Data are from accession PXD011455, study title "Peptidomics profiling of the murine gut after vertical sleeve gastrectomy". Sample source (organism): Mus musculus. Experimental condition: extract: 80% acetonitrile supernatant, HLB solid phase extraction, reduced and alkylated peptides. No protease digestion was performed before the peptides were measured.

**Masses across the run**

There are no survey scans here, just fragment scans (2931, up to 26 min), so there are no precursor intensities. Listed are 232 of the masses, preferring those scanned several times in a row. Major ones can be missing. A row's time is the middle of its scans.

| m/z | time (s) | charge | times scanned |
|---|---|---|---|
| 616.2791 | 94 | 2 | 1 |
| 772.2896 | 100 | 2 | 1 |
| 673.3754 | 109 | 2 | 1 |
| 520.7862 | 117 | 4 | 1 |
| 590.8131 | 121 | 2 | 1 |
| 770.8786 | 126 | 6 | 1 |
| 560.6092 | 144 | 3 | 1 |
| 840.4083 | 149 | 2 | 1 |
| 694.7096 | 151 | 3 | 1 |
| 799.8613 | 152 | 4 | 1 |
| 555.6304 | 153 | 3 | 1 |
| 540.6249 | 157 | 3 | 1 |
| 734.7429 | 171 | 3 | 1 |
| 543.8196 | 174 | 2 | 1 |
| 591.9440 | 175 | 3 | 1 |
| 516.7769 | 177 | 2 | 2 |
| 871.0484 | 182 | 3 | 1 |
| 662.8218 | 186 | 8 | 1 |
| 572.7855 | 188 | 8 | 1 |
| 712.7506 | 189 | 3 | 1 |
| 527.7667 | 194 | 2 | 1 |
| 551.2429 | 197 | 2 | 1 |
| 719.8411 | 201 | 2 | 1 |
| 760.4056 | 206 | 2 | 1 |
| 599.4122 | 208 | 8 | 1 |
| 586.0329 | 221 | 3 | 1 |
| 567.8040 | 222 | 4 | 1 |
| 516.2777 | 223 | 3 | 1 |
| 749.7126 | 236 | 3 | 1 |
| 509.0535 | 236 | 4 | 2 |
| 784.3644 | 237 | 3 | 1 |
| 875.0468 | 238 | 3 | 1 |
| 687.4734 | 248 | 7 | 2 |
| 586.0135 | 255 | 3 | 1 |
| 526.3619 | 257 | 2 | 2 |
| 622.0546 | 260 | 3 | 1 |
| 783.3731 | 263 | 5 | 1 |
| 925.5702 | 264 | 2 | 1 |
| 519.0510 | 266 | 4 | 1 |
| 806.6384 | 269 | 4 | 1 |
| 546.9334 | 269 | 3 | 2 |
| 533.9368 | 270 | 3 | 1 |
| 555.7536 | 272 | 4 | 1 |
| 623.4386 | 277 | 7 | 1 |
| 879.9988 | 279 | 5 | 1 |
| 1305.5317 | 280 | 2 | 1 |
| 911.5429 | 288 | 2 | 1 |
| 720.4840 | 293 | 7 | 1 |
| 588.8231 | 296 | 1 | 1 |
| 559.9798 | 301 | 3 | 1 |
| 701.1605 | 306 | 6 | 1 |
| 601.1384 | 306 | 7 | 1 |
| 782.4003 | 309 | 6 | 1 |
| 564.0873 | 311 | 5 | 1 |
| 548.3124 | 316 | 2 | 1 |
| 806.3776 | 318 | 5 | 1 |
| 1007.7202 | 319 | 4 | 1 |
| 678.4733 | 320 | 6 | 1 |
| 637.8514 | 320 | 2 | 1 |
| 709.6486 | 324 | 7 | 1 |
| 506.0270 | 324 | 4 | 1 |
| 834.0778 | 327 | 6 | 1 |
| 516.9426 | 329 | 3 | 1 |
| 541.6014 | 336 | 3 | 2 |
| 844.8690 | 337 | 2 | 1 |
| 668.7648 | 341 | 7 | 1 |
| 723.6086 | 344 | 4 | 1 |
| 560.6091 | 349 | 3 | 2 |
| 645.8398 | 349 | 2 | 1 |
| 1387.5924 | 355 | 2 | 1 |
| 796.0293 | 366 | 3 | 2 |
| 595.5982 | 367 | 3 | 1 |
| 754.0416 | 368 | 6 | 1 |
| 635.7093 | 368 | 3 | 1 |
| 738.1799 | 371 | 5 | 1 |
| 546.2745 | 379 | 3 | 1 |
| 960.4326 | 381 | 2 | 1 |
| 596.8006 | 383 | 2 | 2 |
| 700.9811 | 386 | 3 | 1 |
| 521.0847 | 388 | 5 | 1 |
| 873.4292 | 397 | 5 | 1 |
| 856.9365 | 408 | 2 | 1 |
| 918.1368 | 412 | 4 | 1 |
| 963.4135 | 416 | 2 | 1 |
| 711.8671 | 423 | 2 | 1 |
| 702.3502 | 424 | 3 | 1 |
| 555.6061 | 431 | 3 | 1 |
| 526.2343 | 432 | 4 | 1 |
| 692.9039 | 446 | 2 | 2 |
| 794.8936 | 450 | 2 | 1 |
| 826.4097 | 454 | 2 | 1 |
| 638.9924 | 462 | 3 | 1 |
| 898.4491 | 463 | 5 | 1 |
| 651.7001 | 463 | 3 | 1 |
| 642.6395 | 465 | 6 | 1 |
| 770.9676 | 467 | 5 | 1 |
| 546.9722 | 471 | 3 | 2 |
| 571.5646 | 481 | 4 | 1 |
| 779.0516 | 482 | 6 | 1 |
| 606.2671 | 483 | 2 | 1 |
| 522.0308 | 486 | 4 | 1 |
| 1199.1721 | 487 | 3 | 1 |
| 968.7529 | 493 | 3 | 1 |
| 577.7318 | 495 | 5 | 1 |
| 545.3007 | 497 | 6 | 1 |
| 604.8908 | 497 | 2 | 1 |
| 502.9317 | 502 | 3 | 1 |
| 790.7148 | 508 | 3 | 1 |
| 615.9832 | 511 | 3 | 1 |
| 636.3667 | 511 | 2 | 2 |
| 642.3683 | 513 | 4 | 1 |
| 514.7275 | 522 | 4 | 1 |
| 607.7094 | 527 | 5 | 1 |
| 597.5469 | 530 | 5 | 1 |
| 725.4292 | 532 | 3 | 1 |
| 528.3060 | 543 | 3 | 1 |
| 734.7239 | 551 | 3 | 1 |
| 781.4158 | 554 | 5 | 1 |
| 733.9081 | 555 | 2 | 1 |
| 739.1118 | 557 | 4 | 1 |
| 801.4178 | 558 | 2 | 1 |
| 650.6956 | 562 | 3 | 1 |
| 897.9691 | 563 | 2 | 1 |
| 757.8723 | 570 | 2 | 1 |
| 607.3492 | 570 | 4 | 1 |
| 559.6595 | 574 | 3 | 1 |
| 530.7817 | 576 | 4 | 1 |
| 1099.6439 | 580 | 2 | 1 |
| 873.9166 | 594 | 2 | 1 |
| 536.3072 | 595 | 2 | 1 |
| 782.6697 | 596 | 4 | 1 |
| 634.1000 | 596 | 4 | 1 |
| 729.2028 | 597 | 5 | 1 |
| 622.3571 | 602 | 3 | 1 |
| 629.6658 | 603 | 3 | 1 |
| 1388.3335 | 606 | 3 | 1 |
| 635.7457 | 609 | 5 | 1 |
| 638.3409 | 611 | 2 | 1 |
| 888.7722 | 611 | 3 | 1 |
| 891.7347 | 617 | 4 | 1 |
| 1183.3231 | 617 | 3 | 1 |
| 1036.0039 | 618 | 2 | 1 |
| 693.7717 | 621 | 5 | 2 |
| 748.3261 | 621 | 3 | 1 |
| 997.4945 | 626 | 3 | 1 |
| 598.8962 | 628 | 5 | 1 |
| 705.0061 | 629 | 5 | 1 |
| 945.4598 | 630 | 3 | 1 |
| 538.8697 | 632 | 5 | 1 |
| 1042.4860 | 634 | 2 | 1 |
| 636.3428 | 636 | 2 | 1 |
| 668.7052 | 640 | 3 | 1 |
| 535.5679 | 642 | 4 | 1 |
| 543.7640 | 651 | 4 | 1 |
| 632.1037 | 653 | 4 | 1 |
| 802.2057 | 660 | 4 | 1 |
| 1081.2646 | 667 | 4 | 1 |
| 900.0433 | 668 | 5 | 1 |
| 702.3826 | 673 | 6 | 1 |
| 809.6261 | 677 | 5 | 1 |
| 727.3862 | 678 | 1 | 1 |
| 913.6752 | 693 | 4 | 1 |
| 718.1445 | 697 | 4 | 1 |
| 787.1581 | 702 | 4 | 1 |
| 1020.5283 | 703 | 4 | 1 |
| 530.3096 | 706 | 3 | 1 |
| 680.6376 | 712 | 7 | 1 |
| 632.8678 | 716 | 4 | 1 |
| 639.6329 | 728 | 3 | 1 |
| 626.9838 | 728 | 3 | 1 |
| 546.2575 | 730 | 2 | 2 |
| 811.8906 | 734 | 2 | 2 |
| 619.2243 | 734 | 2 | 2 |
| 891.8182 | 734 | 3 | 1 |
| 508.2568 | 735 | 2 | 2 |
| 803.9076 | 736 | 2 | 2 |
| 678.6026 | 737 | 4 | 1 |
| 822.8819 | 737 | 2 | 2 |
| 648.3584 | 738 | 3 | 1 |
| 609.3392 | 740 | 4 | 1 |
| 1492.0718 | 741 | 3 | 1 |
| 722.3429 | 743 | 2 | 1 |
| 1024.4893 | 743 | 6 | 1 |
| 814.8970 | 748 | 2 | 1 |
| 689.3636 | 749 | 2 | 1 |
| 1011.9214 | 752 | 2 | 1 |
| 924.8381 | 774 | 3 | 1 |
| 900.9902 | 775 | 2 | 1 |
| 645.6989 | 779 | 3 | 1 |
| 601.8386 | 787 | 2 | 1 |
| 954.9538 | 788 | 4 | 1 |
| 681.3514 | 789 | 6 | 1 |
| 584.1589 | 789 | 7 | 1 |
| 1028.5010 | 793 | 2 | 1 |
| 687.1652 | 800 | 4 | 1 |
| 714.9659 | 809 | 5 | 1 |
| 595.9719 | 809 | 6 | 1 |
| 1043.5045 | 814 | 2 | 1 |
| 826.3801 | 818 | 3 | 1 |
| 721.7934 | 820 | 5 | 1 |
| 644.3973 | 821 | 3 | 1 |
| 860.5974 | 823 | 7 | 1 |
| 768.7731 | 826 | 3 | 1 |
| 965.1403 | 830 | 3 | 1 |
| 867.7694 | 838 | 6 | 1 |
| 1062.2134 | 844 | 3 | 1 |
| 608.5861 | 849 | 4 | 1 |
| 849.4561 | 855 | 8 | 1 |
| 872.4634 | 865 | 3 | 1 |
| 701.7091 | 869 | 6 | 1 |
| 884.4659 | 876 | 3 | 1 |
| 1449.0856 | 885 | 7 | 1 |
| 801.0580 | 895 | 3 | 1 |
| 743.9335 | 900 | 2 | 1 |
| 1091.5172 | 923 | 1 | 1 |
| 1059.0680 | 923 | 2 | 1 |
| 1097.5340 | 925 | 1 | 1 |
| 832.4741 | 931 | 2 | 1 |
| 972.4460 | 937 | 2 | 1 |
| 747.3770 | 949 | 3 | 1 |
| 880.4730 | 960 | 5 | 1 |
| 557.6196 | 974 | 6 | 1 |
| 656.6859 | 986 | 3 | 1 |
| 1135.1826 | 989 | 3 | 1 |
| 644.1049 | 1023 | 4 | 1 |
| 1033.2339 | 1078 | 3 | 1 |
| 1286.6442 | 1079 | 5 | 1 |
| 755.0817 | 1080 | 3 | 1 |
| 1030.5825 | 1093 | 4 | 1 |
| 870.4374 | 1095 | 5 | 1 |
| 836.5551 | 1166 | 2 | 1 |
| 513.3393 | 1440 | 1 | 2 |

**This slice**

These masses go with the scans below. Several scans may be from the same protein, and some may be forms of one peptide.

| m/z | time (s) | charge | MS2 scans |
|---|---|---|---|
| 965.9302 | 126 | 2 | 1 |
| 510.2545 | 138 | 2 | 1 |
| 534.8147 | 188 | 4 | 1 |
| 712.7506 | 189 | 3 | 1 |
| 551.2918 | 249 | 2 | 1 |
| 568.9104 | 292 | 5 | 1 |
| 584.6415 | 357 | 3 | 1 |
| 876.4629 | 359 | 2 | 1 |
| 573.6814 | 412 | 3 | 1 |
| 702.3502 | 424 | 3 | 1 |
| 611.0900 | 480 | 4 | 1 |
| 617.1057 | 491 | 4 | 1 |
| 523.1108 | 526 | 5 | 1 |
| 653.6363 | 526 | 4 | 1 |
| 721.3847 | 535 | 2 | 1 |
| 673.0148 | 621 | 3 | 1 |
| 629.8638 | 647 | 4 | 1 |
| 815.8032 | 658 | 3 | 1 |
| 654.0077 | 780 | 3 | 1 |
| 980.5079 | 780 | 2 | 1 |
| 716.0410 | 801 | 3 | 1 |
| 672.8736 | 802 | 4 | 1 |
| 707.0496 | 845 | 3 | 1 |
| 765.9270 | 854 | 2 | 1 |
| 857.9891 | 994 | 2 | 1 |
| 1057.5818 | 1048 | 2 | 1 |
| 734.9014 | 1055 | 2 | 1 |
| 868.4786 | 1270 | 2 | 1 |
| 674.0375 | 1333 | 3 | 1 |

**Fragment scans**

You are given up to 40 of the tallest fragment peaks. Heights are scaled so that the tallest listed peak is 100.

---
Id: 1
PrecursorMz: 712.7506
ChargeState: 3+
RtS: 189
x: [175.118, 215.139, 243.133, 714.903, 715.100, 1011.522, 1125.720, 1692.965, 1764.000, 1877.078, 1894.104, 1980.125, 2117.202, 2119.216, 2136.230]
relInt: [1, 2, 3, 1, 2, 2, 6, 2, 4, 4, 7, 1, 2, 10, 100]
Candidates: {"LELAGNAARDNKKTRIIPR": "60%"}
Protein: Histone H2A type 1-B (H2ac4, C0HKE1) (or a close relative), if the peptide is right
Ions assigned: [(2136.230, "prec"), (1894.104, "y17"), (1125.720, "y9"), (1877.078, "y17-17"), (1764.000, "y16-17"), (243.133, "b2"), (1692.965, "y15-17"), (1011.522, "b10"), (215.139, "a2"), (175.118, "y1")]

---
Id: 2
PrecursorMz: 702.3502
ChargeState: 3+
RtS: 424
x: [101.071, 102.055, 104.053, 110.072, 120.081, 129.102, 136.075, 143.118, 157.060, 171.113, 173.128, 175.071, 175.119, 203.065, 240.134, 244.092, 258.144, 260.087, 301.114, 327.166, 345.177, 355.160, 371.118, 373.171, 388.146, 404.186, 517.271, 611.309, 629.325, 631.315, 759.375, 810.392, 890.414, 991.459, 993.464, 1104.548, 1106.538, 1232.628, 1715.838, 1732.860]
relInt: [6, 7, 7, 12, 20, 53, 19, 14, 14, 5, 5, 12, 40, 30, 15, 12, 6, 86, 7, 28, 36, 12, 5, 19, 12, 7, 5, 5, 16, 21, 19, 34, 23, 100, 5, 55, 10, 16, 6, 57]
Candidates: {"SDGLLSGNEKITMQNLNDR": "99%"}
Protein: Keratin, type I cytoskeletal 19 (Krt19, P19001) (or a close relative)
Ions assigned: [(991.459, "y8"), (260.087, "b3"), (1732.860, "y15"), (1104.548, "y9"), (175.119, "y1"), (345.177, "a4"), (810.392, "y14(2+)"), (203.065, "b2"), (890.414, "y7"), (631.315, "y5"), (759.375, "y6"), (373.171, "b4"), (240.134, "int. EK-18"), (143.118, "int. GL-28"), (355.160, "b4-18"), (175.071, "a2"), (388.146, "int. SGNE"), (244.092, "int. NE"), (102.055, "imm E"), (104.053, "imm M"), (404.186, "y3"), (301.114, "int. GNE"), (101.071, "imm Q"), (258.144, "int. EK"), (1715.838, "y15-17"), (517.271, "y4"), (171.113, "int. GL")]

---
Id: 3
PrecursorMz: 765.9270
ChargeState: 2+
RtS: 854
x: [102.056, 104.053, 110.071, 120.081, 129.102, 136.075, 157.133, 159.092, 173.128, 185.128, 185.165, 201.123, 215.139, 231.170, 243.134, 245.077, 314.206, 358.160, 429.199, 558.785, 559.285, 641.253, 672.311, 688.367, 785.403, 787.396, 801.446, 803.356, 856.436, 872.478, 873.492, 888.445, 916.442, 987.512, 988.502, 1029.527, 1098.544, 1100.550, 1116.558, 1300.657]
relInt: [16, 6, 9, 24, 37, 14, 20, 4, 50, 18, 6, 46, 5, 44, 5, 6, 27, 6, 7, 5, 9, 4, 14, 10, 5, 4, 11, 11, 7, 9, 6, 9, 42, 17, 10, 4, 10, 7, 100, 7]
Candidates: {"SILMKDLADELALV": "99%"}
Protein: L-lactate dehydrogenase A chain (Ldha, P06151)
Ions assigned: [(1116.558, "b10"), (173.128, "a2"), (201.123, "b2"), (231.170, "y2"), (314.206, "b3"), (157.133, "int. LA-28"), (185.128, "int. LA"), (987.512, "b9"), (102.056, "imm E"), (801.446, "b7"), (1098.544, "b10-18"), (688.367, "b6"), (872.478, "b8"), (429.199, "int. LADE"), (1300.657, "b12"), (245.077, "int. DE"), (104.053, "imm M"), (358.160, "int. DEL"), (558.785, "b10(2+)"), (215.139, "int. EL-28"), (243.134, "int. EL")]

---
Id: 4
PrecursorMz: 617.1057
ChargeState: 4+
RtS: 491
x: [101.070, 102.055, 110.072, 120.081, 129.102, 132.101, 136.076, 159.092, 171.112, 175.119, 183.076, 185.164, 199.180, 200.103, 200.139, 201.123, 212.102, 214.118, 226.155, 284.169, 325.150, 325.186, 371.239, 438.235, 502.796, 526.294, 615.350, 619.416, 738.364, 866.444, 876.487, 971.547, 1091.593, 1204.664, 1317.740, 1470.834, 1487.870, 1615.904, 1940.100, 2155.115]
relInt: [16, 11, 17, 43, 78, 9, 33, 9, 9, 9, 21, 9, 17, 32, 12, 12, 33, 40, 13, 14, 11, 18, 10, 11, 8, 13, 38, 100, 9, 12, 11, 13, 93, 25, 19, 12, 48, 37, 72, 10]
Candidates: {"AQGGVLPNIQAVLLPKKTESHHK": "90%"}
Protein: Histone H2A type 1-B (H2ac4, C0HKE1) (or a close relative)
Ions assigned: [(1091.593, "y9"), (129.102, "y1-18"), (1940.100, "y17"), (1487.870, "y13"), (214.118, "int. GGV"), (1615.904, "y14"), (212.102, "int. PN"), (200.103, "b2"), (1204.664, "y10"), (183.076, "b2-17"), (1317.740, "y11"), (325.186, "int. LPN"), (110.072, "imm H"), (101.070, "imm Q"), (284.169, "y2"), (526.294, "b6"), (226.155, "int. PK"), (1470.834, "y13-17"), (866.444, "y7"), (102.055, "imm E"), (171.112, "int. AV"), (738.364, "y6")]

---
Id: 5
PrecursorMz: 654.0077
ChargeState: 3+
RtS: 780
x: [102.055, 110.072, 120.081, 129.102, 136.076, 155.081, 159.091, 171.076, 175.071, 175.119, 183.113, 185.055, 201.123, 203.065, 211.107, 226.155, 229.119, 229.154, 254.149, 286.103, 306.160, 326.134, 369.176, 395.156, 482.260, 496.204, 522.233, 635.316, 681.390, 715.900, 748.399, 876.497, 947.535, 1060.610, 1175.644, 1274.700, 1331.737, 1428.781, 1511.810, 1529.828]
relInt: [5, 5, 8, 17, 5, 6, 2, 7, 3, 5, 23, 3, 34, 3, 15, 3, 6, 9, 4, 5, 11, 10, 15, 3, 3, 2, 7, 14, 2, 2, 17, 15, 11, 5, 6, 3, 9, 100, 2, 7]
Candidates: {"EVDSTPGVDLAKILSEMR": "99%"}
Protein: Keratin, type I cytoskeletal 19 (Krt19, P19001) (or a close relative)
Ions assigned: [(1428.781, "y13"), (201.123, "a2"), (748.399, "y6"), (211.107, "b2-18"), (369.176, "int. PGVD"), (876.497, "y7"), (635.316, "y5"), (947.535, "y8"), (306.160, "y2"), (326.134, "b3-18"), (1331.737, "y12"), (1529.828, "y14"), (522.233, "y4"), (229.119, "b2"), (155.081, "int. PG"), (1175.644, "y10"), (102.055, "a1"), (175.119, "y1"), (1060.610, "y9"), (254.149, "int. PGV"), (175.071, "int. DS-28"), (482.260, "int. PGVDL"), (185.055, "int. DS-18"), (203.065, "int. DS"), (1274.700, "y11"), (1511.810, "y14-18")]

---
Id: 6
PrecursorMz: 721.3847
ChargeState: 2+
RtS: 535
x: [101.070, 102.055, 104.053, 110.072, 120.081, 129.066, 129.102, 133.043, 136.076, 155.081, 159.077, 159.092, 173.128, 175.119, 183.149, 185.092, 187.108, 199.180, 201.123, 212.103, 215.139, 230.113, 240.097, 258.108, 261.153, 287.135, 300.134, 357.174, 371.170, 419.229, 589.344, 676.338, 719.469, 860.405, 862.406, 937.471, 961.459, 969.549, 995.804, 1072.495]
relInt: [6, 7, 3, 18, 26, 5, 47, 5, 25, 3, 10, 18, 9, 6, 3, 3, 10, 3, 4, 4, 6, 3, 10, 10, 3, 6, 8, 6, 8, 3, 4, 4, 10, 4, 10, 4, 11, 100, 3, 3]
Candidates: {"SAAGWPGYVRPLPA": "90%"}
Protein: Heat shock protein beta-1 (Hspb1, P14602)
Ions assigned: [(969.549, "y9"), (136.076, "imm Y"), (159.092, "imm W"), (159.077, "b2"), (187.108, "y2"), (287.135, "b4"), (101.070, "int. AG-28"), (129.066, "int. AG"), (212.103, "b3-18"), (155.081, "int. PG"), (230.113, "b3")]

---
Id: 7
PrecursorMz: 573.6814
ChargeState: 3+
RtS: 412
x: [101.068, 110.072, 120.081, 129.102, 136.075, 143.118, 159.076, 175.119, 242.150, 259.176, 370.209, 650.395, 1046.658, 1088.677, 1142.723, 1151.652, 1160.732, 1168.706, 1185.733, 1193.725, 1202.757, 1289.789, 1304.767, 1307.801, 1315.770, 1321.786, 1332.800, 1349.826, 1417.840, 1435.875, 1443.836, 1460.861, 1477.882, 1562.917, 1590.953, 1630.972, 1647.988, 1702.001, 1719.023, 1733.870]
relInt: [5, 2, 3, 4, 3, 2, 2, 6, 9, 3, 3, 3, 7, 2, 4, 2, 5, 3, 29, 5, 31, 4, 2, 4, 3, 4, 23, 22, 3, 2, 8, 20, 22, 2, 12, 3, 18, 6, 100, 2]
Candidates: {"AGLQFPVGRVHRLLR": "90%"}
Protein: Histone H2A type 1-B (H2ac4, C0HKE1) (or a close relative)
Ions assigned: [(1719.023, "prec"), (1202.757, "y10"), (1185.733, "y10-17"), (1332.800, "y11-17"), (1349.826, "y11"), (1477.882, "y12"), (1460.861, "y12-17"), (1647.988, "y14"), (242.150, "b3"), (175.119, "y1"), (1630.972, "y14-17"), (120.081, "imm F"), (370.209, "b4"), (110.072, "imm H"), (1088.677, "y9-17")]

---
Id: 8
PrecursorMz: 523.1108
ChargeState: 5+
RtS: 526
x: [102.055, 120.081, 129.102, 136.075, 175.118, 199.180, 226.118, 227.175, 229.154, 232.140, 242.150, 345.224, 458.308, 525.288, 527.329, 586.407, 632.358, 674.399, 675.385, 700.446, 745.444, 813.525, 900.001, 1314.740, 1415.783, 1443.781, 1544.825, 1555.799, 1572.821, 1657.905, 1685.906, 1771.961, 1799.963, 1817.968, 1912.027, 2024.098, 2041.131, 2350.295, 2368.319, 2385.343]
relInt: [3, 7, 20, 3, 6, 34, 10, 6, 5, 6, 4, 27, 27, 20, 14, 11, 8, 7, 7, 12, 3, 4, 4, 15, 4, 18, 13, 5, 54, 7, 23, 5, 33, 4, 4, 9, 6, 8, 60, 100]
Candidates: {"IIPRHLQLAIRNDEELNKLLGR": "90%"}
Protein: Histone H2A type 1-B (H2ac4, C0HKE1) (or a close relative)
Ions assigned: [(2385.343, "y20"), (2368.319, "y20-17"), (199.180, "a2"), (458.308, "y4"), (345.224, "y3"), (700.446, "y6"), (586.407, "y5"), (632.358, "int. PRHLQ"), (227.175, "b2"), (232.140, "y2"), (175.118, "y1"), (242.150, "int. LQ"), (813.525, "y7"), (900.001, "b15(2+)"), (102.055, "imm E"), (745.444, "int. PRHLQL")]

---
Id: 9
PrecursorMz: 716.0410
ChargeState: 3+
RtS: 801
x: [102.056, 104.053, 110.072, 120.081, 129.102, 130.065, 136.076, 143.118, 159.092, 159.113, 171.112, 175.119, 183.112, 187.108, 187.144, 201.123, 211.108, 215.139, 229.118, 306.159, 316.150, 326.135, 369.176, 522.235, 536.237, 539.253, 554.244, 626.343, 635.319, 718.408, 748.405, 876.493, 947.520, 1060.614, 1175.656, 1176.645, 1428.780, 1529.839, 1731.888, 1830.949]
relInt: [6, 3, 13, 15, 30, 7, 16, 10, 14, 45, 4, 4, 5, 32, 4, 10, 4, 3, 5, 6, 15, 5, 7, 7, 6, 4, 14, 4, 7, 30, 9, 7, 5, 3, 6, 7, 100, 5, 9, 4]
Compared with scan 5, the neutral mass is about 186.10 Da heavier. The peaks in common include scan 5's y5, y6, y7, y8, y9, y10, y13 and y14.
Candidates: {"SVEVDSTPGVDLAKILSEMR": "99%"}
Protein: Keratin, type I cytoskeletal 19 (Krt19, P19001) (or a close relative)
Ions assigned: [(1428.780, "y13"), (159.113, "a2"), (187.108, "b2"), (316.150, "b3"), (201.123, "int. LS"), (748.405, "y6"), (1731.888, "y16"), (876.493, "y7"), (635.319, "y5"), (369.176, "int. PGVD"), (522.235, "y4"), (1175.656, "y10"), (306.159, "y2"), (102.056, "imm E"), (947.520, "y8"), (183.112, "int. LS-18"), (229.118, "int. VE"), (1529.839, "y14"), (175.119, "y1"), (211.108, "int. VE-18"), (1830.949, "y17"), (104.053, "imm M"), (1060.614, "y9")]

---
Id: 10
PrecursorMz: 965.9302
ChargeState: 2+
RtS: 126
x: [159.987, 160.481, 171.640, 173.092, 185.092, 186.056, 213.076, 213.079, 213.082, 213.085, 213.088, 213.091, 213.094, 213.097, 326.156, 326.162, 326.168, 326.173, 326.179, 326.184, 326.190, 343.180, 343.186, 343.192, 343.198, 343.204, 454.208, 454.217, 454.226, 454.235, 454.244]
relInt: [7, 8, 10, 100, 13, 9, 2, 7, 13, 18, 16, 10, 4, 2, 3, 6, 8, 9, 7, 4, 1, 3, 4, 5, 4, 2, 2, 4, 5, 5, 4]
Candidates: no confident match

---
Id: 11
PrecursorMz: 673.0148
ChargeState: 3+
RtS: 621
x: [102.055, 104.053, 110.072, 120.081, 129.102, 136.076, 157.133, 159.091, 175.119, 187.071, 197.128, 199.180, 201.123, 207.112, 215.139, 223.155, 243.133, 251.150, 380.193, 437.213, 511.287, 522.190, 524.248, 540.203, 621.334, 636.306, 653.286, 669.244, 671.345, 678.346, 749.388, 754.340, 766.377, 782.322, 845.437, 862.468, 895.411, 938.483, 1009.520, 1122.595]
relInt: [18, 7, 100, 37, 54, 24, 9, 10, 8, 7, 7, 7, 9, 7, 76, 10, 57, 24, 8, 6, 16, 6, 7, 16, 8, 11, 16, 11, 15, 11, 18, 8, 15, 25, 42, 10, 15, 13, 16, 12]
Candidates: {"IEESGEHIIAGAGELHLEI": "90%"}
Protein: Elongation factor 2 (Eef2, P58252)
Ions assigned: [(110.072, "imm H"), (215.139, "a2"), (243.133, "b2"), (782.322, "b7"), (251.150, "int. HI"), (102.055, "imm E"), (1009.520, "y10"), (511.287, "y4"), (895.411, "b8"), (938.483, "y9"), (1122.595, "y11"), (223.155, "int. HI-28"), (187.071, "int. GE")]

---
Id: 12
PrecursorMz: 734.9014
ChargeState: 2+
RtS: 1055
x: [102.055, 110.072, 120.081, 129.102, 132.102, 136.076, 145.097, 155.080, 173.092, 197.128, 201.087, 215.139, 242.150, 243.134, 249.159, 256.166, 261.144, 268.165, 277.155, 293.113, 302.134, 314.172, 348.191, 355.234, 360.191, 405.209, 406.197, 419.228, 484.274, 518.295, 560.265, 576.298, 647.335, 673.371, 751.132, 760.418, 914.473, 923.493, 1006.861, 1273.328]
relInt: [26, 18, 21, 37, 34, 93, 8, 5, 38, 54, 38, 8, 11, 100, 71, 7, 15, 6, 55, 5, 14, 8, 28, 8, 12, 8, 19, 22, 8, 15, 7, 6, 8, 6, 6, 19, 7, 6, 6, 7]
Candidates: {"YLAAVLEYLTAEI": "99%"}
Protein: Histone H2A type 1-B (H2ac4, C0HKE1) (or a close relative)
Ions assigned: [(243.134, "y2-18"), (136.076, "imm Y"), (249.159, "a2"), (277.155, "b2"), (197.128, "int. LT-18"), (173.092, "int. TA"), (201.087, "int. AE"), (132.102, "y1"), (348.191, "b3"), (102.055, "imm E"), (419.228, "b4"), (406.197, "int. LEY"), (760.418, "b7"), (518.295, "b5"), (261.144, "y2"), (302.134, "int. TAE"), (242.150, "int. AAV"), (215.139, "int. LT"), (314.172, "y3-18"), (355.234, "int. LAAV"), (145.097, "int. TA-28"), (256.166, "int. LAA"), (923.493, "b8"), (293.113, "int. EY"), (155.080, "int. TA-18")]

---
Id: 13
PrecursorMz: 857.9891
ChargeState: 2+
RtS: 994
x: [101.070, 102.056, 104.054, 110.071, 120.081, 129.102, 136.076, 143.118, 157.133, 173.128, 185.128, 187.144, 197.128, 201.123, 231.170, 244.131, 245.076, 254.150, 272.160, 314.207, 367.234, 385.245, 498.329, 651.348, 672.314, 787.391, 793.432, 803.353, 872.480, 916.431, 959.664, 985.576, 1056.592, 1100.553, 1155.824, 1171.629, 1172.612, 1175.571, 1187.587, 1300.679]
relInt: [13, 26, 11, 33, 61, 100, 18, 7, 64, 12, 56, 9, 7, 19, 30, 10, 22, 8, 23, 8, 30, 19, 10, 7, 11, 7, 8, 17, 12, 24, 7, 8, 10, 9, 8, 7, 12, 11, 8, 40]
Relative to scan 3, this peptide measures about 184.12 Da heavier. Shared peaks include that scan's y2. Moved by the same mass: scan 3's b2 to 385.245 (b4 here), b3 to 498.329 (b5 here), b6 to 872.480 (b8 here), b7 to 985.576 (b9 here), b8 to 1056.592 (b10 here).
Candidates: {"AISILMKDLADELALV": "99%"}
Protein: L-lactate dehydrogenase A chain (Ldha, P06151)
Ions assigned: [(157.133, "a2"), (185.128, "b2"), (1300.679, "b12"), (231.170, "y2"), (367.234, "b4-18"), (102.056, "imm E"), (272.160, "b3"), (245.076, "int. DE"), (385.245, "b4"), (201.123, "int. IS"), (173.128, "int. IS-28"), (872.480, "b8"), (104.054, "imm M"), (244.131, "int. KD"), (1056.592, "b10"), (498.329, "b5"), (985.576, "b9"), (314.207, "int. ISI"), (254.150, "b3-18"), (1171.629, "b11")]

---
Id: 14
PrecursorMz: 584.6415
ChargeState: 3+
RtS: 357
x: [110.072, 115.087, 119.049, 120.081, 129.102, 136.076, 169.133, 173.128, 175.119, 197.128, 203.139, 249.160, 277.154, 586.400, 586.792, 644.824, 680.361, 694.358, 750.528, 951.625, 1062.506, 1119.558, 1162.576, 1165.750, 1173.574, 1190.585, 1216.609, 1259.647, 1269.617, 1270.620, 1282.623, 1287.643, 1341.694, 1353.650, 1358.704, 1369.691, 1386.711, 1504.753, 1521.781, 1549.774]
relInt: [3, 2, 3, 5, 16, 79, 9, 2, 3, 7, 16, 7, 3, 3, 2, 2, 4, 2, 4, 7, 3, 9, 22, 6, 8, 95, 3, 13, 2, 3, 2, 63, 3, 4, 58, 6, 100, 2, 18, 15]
Candidates: {"KGNYSERVGAGAPVYLA": "90%"}
Protein: Histone H2A type 1-B (H2ac4, C0HKE1) (or a close relative)
Ions assigned: [(1386.711, "b14"), (1190.585, "b12"), (136.076, "imm Y"), (1287.643, "b13"), (1521.781, "a15"), (203.139, "y2"), (1549.774, "b15"), (1259.647, "a13"), (169.133, "int. PV-28"), (1119.558, "b11"), (1173.574, "b12-17"), (197.128, "int. PV"), (249.160, "int. YL-28"), (1369.691, "b14-17"), (277.154, "int. YL"), (1270.620, "b13-17"), (586.792, "b12-18(2+)")]

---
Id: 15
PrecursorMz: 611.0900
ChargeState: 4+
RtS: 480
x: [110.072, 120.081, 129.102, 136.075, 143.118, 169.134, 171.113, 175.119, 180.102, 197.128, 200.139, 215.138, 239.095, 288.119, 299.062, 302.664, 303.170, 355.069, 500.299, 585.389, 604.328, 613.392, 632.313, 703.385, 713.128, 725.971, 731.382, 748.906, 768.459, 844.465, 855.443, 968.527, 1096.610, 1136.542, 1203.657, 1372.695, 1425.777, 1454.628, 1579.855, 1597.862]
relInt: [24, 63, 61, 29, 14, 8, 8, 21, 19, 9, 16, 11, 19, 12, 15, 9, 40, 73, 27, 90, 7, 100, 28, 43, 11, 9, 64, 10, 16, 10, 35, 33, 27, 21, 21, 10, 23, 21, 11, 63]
Candidates: {"SQRPYVLTADTLKLYQNKFR": "90%"}
Protein: Collagen alpha-3(VI) chain (Col6a3, E9PWQ3)
Ions assigned: [(731.382, "b6"), (1597.862, "y13"), (120.081, "imm F"), (703.385, "a6"), (855.443, "y6"), (968.527, "y7"), (136.075, "imm Y"), (632.313, "b5"), (1096.610, "y8"), (1425.777, "y11"), (175.119, "y1"), (288.119, "int. TAD"), (1579.855, "y13-18"), (748.906, "y12(2+)"), (844.465, "b7")]

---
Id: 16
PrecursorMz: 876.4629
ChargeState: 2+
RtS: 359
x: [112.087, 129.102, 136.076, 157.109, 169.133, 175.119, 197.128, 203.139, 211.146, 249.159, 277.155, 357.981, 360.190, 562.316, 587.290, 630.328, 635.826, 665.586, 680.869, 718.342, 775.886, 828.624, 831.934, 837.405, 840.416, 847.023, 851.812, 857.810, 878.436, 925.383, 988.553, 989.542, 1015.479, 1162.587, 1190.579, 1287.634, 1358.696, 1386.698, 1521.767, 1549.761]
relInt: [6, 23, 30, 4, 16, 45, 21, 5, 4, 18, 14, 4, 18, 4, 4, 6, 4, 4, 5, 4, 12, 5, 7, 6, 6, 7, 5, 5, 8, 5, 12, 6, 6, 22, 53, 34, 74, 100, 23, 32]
The same neutral mass as scan 14, at another charge and at about the same time. The peaks in common include scan 14's b12, b13, b14, b15 and y2.
Candidates: {"KGNYSERVGAGAPVYLA": "90%"}
Protein: Histone H2A type 1-B (H2ac4, C0HKE1) (or a close relative)
Ions assigned: [(1386.698, "b14"), (1358.696, "a14"), (1190.579, "b12"), (1287.634, "b13"), (1549.761, "b15"), (136.076, "imm Y"), (1521.767, "a15"), (1162.587, "a12"), (197.128, "int. PV"), (360.190, "int. PVY"), (169.133, "int. PV-28"), (831.934, "b16(2+)"), (112.087, "imm R-17"), (203.139, "y2"), (562.316, "y5")]

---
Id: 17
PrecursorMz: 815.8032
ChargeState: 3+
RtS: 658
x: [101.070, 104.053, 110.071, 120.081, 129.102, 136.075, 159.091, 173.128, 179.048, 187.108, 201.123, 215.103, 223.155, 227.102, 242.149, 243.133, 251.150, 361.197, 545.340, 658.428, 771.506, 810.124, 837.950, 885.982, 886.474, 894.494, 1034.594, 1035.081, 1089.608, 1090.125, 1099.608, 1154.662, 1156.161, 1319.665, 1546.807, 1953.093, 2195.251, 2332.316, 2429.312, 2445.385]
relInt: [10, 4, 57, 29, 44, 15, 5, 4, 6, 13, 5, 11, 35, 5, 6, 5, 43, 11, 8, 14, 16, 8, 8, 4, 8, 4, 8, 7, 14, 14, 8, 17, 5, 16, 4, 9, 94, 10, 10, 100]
Candidates: {"HLQLAIRNDEELNKLLGRVTI": "90%"}
Protein: Histone H2A type 1-B (H2ac4, C0HKE1) (or a close relative)
Ions assigned: [(2445.385, "prec"), (2195.251, "y19"), (110.071, "imm H"), (251.150, "b2"), (223.155, "a2"), (1154.662, "y20(2+)"), (1319.665, "b11"), (771.506, "y7"), (1089.608, "y19-17(2+)"), (658.428, "y6"), (361.197, "b3-18"), (101.070, "imm Q"), (545.340, "y5"), (810.124, "prec-17(3+)"), (837.950, "b14(2+)"), (242.149, "int. LQ"), (201.123, "int. VT"), (243.133, "int. EL"), (894.494, "b15(2+)"), (1546.807, "b13"), (173.128, "int. VT-28"), (885.982, "b15-17(2+)")]

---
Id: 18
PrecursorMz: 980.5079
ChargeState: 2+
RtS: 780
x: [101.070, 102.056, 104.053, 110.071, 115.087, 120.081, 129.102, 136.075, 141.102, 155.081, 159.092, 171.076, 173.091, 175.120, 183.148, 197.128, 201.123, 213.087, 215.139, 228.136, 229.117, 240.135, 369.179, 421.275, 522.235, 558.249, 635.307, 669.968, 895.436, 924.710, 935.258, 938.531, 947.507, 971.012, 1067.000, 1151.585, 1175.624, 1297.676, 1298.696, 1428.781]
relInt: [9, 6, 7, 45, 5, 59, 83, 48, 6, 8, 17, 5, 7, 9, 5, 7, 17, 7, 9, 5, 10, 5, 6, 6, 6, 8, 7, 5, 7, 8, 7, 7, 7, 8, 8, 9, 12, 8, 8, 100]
The same neutral mass as scan 5, at another charge and at about the same time. Shared peaks include that scan's b2, y1, y4, y5, y10 and y13.
Candidates: {"EVDSTPGVDLAKILSEMR": "90%"}
Protein: Keratin, type I cytoskeletal 19 (Krt19, P19001) (or a close relative)
Ions assigned: [(1428.781, "y13"), (201.123, "a2"), (1175.624, "y10"), (229.117, "b2"), (175.120, "y1"), (104.053, "imm M"), (635.307, "y5"), (522.235, "y4"), (102.056, "a1")]

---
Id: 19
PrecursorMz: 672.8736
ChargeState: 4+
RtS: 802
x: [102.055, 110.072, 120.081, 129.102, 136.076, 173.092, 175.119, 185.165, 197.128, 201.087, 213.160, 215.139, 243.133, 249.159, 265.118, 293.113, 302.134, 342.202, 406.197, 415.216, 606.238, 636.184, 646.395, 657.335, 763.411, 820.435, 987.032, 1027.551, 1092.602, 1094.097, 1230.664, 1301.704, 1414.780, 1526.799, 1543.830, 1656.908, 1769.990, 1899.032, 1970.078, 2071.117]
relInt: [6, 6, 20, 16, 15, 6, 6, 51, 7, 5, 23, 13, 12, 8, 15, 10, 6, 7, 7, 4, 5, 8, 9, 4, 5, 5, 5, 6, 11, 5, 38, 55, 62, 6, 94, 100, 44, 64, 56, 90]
Candidates: {"VLEYLTAEILELAGNAARDNKKTR": "99%"}
Protein: Histone H2A type 1-B (H2ac4, C0HKE1) (or a close relative)
Ions assigned: [(1656.908, "y15"), (1543.830, "y14"), (2071.117, "y19"), (1899.032, "y17"), (1414.780, "y13"), (1970.078, "y18"), (1301.704, "y12"), (185.165, "a2"), (1769.990, "y16"), (1230.664, "y11"), (213.160, "b2"), (136.076, "imm Y"), (265.118, "int. EY-28"), (215.139, "int. LT"), (243.133, "int. LE"), (1092.602, "y20(2+)"), (293.113, "int. EY"), (646.395, "y5"), (406.197, "int. LEY"), (197.128, "int. LT-18"), (342.202, "b3"), (302.134, "int. TAE"), (175.119, "y1"), (173.092, "int. TA"), (102.055, "imm E"), (1027.551, "y19-17(2+)"), (1526.799, "y14-17"), (201.087, "int. AE"), (763.411, "y14-18(2+)"), (820.435, "y15-17(2+)"), (415.216, "int. LTAE")]

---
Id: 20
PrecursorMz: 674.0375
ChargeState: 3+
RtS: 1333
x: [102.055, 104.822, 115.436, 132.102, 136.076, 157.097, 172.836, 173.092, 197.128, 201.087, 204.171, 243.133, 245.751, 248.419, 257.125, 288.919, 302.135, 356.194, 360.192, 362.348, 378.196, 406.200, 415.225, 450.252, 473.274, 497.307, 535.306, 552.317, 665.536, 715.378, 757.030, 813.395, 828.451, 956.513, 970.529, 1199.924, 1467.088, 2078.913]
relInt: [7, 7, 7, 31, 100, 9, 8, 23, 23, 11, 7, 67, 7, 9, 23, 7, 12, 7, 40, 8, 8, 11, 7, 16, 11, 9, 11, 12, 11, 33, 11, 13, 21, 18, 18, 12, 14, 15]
Candidates: {"VGAGAPVYLAAVLEYLTAEI": "90%"}
Protein: Histone H2A type 1-B (H2ac4, C0HKE1) (or a close relative)
Ions assigned: [(136.076, "imm Y"), (243.133, "y2-18"), (360.192, "int. PVY"), (715.378, "b8"), (132.102, "y1"), (197.128, "int. PV"), (173.092, "int. TA"), (257.125, "int. GAGA"), (970.529, "b11"), (302.135, "int. TAE"), (552.317, "b7"), (201.087, "int. AE"), (473.274, "int. PVYL"), (406.200, "int. LEY"), (157.097, "b2"), (102.055, "imm E"), (356.194, "b5")]

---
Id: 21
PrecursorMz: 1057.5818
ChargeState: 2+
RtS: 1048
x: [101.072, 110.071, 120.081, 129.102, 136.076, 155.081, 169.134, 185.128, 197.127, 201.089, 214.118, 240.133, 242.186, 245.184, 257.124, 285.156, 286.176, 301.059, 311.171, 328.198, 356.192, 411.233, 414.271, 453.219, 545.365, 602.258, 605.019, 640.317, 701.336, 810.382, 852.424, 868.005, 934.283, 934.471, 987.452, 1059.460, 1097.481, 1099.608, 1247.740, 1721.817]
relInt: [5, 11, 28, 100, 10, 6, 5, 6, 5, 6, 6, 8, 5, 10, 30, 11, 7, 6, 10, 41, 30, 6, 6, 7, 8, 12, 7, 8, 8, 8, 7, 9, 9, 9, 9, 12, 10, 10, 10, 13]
Candidates: {"AAGGVMDVNTALQEVLKTALI": "90%"}
Protein: Small ribosomal subunit protein eS12 (Rps12, P63323)
Ions assigned: [(328.198, "a5"), (356.192, "b5"), (257.124, "b4"), (602.258, "b7"), (285.156, "int. AGGV"), (245.184, "y2"), (987.452, "b11"), (545.365, "y5"), (701.336, "b8"), (286.176, "int. TAL"), (214.118, "int. GGV"), (414.271, "int. LKTA"), (101.072, "imm Q")]

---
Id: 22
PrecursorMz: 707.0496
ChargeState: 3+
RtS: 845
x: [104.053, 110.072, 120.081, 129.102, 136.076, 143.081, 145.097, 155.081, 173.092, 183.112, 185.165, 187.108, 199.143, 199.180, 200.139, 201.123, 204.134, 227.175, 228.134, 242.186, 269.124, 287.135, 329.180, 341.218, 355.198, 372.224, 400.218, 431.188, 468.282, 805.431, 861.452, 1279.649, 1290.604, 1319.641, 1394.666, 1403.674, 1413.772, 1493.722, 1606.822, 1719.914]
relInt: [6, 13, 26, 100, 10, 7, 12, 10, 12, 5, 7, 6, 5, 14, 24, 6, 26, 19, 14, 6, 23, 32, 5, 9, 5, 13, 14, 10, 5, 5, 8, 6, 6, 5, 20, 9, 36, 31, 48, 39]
Candidates: {"ATNILLVDEIMRAGMSSLKG": "90%"}
Protein: T-complex protein 1 subunit zeta (Cct6a, P80317)
Ions assigned: [(1606.822, "y15"), (1719.914, "y16"), (287.135, "b3"), (204.134, "y2"), (200.139, "int. NI-28"), (269.124, "b3-18"), (1394.666, "y13"), (227.175, "int. IL"), (199.180, "int. IL-28"), (400.218, "b4"), (228.134, "int. NI"), (372.224, "a4"), (173.092, "b2"), (145.097, "a2"), (155.081, "b2-18"), (341.218, "int. NIL"), (104.053, "imm M"), (1279.649, "y12"), (187.108, "y2-17"), (242.186, "int. LK"), (201.123, "int. SL"), (183.112, "int. SL-18"), (329.180, "int. TNI")]

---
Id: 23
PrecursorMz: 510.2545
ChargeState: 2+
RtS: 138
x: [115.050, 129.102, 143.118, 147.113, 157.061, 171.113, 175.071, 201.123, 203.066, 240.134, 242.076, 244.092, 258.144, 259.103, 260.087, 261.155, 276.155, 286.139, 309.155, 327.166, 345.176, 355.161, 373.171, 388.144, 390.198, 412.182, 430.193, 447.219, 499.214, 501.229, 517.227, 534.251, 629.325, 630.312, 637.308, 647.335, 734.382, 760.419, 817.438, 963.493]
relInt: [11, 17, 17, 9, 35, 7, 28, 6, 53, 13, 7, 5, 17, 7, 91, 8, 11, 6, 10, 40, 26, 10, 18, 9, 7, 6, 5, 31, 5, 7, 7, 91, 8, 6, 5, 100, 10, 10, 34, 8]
Relative to scan 2, this peptide measures about 1085.53 Da lighter. The peaks in common include scan 2's b2, b3 and b4. Moved by the same mass: scan 2's y15 to 647.335 (y6 here).
Candidates: {"SDGLLSGNEK": "99%"}
Protein: Keratin, type I cytoskeletal 19 (Krt19, P19001) (or a close relative)
Ions assigned: [(647.335, "y6"), (260.087, "b3"), (534.251, "y5"), (203.066, "b2"), (817.438, "y8"), (447.219, "y4"), (175.071, "a2"), (345.176, "a4"), (373.171, "b4"), (143.118, "int. GL-28"), (129.102, "y1-18"), (258.144, "y2-18"), (276.155, "y2"), (355.161, "b4-18"), (760.419, "y7"), (388.144, "int. SGNE"), (147.113, "y1"), (629.325, "y6-18"), (517.227, "y5-17"), (390.198, "y3"), (259.103, "int. SGN"), (242.076, "b3-18"), (171.113, "int. GL"), (286.139, "int. DGL"), (630.312, "b7"), (201.123, "int. LS"), (430.193, "y4-17"), (244.092, "int. NE")]

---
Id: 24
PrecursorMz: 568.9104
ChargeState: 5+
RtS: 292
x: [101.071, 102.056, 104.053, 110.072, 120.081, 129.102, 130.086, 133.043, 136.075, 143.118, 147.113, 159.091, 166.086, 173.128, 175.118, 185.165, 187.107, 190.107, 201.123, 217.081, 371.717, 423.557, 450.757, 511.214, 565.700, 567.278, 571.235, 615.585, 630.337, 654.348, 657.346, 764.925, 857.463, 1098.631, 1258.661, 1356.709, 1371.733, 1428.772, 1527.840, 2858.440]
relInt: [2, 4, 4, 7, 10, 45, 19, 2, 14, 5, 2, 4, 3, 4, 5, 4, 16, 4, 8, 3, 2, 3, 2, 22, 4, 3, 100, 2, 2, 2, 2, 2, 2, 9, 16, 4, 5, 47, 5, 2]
Candidates: {"KVDDNKKLGEWVGLC[Carbamidomethyl]KIDREGKPR": "90%"}
Protein: Small ribosomal subunit protein eS12 (Rps12, P63323)
Ions assigned: [(1428.772, "y12"), (1258.661, "y10"), (1098.631, "y9"), (175.118, "y1"), (1527.840, "y13"), (1371.733, "y11"), (159.091, "imm W"), (1356.709, "y23(2+)"), (102.056, "imm E"), (857.463, "y7"), (133.043, "imm C(cam)"), (371.717, "y6(2+)"), (657.346, "b11(2+)")]

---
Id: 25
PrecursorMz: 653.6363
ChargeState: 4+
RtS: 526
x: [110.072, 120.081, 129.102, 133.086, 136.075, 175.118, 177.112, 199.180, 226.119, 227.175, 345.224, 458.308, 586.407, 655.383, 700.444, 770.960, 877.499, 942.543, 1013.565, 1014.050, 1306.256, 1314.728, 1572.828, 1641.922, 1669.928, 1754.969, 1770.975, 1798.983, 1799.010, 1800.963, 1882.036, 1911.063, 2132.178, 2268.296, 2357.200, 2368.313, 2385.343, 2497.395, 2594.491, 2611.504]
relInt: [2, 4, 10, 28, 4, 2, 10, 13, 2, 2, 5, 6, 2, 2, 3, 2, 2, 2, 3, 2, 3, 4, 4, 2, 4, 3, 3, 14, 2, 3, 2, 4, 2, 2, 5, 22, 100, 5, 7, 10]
The same neutral mass as scan 8, at another charge and at about the same time. Shared peaks include that scan's b2, y1, y3, y4, y5, y6 and y20.
Candidates: {"IIPRHLQLAIRNDEELNKLLGR": "99%"}
Protein: Histone H2A type 1-B (H2ac4, C0HKE1) (or a close relative)
Ions assigned: [(2385.343, "y20"), (2368.313, "y20-17"), (1798.983, "b15"), (199.180, "a2"), (2611.504, "prec"), (458.308, "y4"), (345.224, "y3"), (1669.928, "b14"), (1013.565, "b17(2+)"), (700.444, "y6"), (1306.256, "prec(2+)"), (586.407, "y5"), (2132.178, "y18"), (770.960, "b13(2+)"), (1882.036, "y16"), (227.175, "b2"), (175.118, "y1"), (877.499, "y15(2+)"), (110.072, "imm H")]

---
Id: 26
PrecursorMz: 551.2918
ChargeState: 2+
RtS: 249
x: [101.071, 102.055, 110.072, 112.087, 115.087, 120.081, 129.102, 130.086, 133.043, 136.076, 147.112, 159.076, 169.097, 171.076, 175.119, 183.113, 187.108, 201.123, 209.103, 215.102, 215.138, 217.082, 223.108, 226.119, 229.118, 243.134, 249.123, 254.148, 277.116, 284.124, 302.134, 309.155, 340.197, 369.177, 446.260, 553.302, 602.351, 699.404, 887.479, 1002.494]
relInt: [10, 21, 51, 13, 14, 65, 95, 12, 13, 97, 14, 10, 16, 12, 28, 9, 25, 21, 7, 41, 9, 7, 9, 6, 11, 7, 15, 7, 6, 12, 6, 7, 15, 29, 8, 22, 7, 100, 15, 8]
Candidates: {"VDSTPGVDLAK": "99%"}
Protein: Keratin, type I cytoskeletal 19 (Krt19, P19001) (or a close relative)
Ions assigned: [(699.404, "y7"), (129.102, "y1-18"), (215.102, "b2"), (369.177, "int. PGVD"), (187.108, "a2"), (201.123, "y2-17"), (887.479, "y9"), (147.112, "y1"), (130.086, "y1-17"), (284.124, "b3-18"), (446.260, "y4"), (1002.494, "y10"), (254.148, "int. PGV"), (602.351, "y6"), (302.134, "b3")]

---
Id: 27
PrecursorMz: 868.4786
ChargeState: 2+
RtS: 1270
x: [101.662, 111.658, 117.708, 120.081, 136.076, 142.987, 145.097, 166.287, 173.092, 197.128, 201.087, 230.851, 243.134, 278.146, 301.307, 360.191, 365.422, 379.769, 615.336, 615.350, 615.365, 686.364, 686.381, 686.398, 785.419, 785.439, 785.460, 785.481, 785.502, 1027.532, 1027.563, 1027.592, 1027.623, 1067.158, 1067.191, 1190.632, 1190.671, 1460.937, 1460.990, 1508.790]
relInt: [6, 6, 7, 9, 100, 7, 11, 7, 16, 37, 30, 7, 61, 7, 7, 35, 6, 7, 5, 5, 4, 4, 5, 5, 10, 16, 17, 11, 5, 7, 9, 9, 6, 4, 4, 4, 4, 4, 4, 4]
Against scan 12, this peptide measures about 267.15 Da heavier. Moved by the same mass: that scan's b3 to 615.350 (b6 here), b4 to 686.381 (b7 here), b5 to 785.460 (b8 here), b7 to 1027.592 (b10 here), b8 to 1190.632 (b11 here).
Candidates: {"APVYLAAVLEYLTAEI": "90%"}
Protein: Histone H2A type 1-B (H2ac4, C0HKE1) (or a close relative)
Ions assigned: [(136.076, "imm Y"), (243.134, "y2-18"), (360.191, "int. PVY"), (785.460, "b8"), (1027.592, "b10"), (615.350, "b6"), (686.381, "b7"), (1190.632, "b11")]

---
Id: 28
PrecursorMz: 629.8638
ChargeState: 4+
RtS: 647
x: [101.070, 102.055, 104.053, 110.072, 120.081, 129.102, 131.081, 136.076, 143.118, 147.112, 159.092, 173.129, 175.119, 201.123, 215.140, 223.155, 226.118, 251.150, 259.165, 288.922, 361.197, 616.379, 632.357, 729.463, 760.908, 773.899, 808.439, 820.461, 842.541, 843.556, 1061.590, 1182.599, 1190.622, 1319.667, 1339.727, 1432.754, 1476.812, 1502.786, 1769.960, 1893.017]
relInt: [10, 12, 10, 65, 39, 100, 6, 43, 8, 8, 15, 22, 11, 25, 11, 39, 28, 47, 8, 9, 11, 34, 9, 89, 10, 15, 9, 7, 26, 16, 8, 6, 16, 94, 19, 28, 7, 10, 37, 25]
Compared with scan 17, the neutral mass is about 71.04 Da heavier. The peaks in common include scan 17's b2 and b11. Shifted by that mass: scan 17's y5 to 616.379 (y6 here), y6 to 729.463 (y7 here), y7 to 842.541 (y8 here).
Candidates: {"HLQLAIRNDEELNKLLGRVTIA": "90%"}
Protein: Histone H2A type 1-B (H2ac4, C0HKE1) (or a close relative)
Ions assigned: [(1319.667, "b11"), (729.463, "y7"), (110.072, "imm H"), (251.150, "b2"), (223.155, "a2"), (1769.960, "b15-18"), (616.379, "y6"), (1432.754, "b12"), (842.541, "y8"), (201.123, "int. VT"), (173.129, "int. VT-28"), (1190.622, "b10"), (773.899, "b13(2+)"), (102.055, "imm E"), (361.197, "b3-18"), (215.140, "int. TI"), (101.070, "imm Q"), (1061.590, "b9")]

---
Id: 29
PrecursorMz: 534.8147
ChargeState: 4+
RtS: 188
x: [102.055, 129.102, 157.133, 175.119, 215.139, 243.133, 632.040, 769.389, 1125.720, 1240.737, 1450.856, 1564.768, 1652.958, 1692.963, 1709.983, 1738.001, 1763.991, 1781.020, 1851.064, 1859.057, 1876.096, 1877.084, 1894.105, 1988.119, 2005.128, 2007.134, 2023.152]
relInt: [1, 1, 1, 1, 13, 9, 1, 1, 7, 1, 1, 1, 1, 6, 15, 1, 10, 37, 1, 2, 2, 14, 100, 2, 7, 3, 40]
Candidates: {"LELAGNAARDNKKTRIIPR": "90%"}
Protein: Histone H2A type 1-B (H2ac4, C0HKE1) (or a close relative)
Ions assigned: [(1894.105, "y17"), (2023.152, "y18"), (1781.020, "y16"), (1709.983, "y15"), (1877.084, "y17-17"), (215.139, "a2"), (1763.991, "y16-17"), (243.133, "b2"), (1125.720, "y9"), (2005.128, "y18-18"), (1692.963, "y15-17"), (1876.096, "y17-18"), (632.040, "y17(3+)"), (175.119, "y1"), (102.055, "imm E"), (1450.856, "y12-17"), (1240.737, "y10"), (1652.958, "y14")]

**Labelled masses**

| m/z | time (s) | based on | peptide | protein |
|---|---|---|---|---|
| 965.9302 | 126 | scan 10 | unlabelled | - |
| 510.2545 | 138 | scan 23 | SDGLLSGNEK | Krt19 (or a close relative) |
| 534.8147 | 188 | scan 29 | LELAGNAARDNKKTRIIPR | H2ac4 (or a close relative) |
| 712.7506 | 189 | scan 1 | LELAGNAARDNKKTRIIPR (uncertain) | H2ac4 (or a close relative), if the peptide is right |
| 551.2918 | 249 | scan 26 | VDSTPGVDLAK | Krt19 (or a close relative) |
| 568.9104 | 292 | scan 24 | KVDDNKKLGEWVGLC[Carbamidomethyl]KIDREGKPR | Rps12 |
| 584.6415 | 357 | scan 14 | KGNYSERVGAGAPVYLA | H2ac4 (or a close relative) |
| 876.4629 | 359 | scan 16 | KGNYSERVGAGAPVYLA | H2ac4 (or a close relative) |
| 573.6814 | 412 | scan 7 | AGLQFPVGRVHRLLR | H2ac4 (or a close relative) |
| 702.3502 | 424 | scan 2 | SDGLLSGNEKITMQNLNDR | Krt19 (or a close relative) |
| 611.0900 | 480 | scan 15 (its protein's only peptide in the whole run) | SQRPYVLTADTLKLYQNKFR | Col6a3 (rests on one peptide) |
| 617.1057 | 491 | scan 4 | AQGGVLPNIQAVLLPKKTESHHK | H2ac4 (or a close relative) |
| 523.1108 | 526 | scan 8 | IIPRHLQLAIRNDEELNKLLGR | H2ac4 (or a close relative) |
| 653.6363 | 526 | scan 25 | IIPRHLQLAIRNDEELNKLLGR | H2ac4 (or a close relative) |
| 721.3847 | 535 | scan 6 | SAAGWPGYVRPLPA | Hspb1 |
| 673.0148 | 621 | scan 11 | IEESGEHIIAGAGELHLEI | Eef2 |
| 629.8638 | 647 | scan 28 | HLQLAIRNDEELNKLLGRVTIA | H2ac4 (or a close relative) |
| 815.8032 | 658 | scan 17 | HLQLAIRNDEELNKLLGRVTI | H2ac4 (or a close relative) |
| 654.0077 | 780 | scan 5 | EVDSTPGVDLAKILSEMR | Krt19 (or a close relative) |
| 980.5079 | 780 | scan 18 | EVDSTPGVDLAKILSEMR | Krt19 (or a close relative) |
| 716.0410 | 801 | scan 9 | SVEVDSTPGVDLAKILSEMR | Krt19 (or a close relative) |
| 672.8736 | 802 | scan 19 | VLEYLTAEILELAGNAARDNKKTR | H2ac4 (or a close relative) |
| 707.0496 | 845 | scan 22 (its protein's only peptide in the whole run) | ATNILLVDEIMRAGMSSLKG | Cct6a (rests on one peptide) |
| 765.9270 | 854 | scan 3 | SILMKDLADELALV | Ldha |
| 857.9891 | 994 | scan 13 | AISILMKDLADELALV | Ldha |
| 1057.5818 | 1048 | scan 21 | AAGGVMDVNTALQEVLKTALI | Rps12 |
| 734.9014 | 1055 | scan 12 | YLAAVLEYLTAEI | H2ac4 (or a close relative) |
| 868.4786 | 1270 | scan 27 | APVYLAAVLEYLTAEI | H2ac4 (or a close relative) |
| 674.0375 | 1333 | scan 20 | VGAGAPVYLAAVLEYLTAEI | H2ac4 (or a close relative) |

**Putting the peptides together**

- Scans 2, 5, 9, 18, 23 and 26: 5 peptides of Keratin, type I cytoskeletal 19 (Krt19, P19001). These scans cover residues 75-93 and 237-256 of its 403 residues.
- Scans 3 and 13: 2 peptides of L-lactate dehydrogenase A chain (Ldha, P06151). These scans cover residues 36-51 of its 332 residues.
- Scans 4, 7, 8, 12, 14, 16, 17, 19, 20, 25, 27, 28 and 29: 11 peptides of Histone H2A type 1-B (H2ac4, C0HKE1). These scans cover residues 22-126 of its 130 residues. Each could also come from a close relative. Scan 1 may belong here too.
- Scans 21 and 24: 2 peptides of Small ribosomal subunit protein eS12 (Rps12, P63323). These scans cover residues 7-27 and 78-101 of its 132 residues.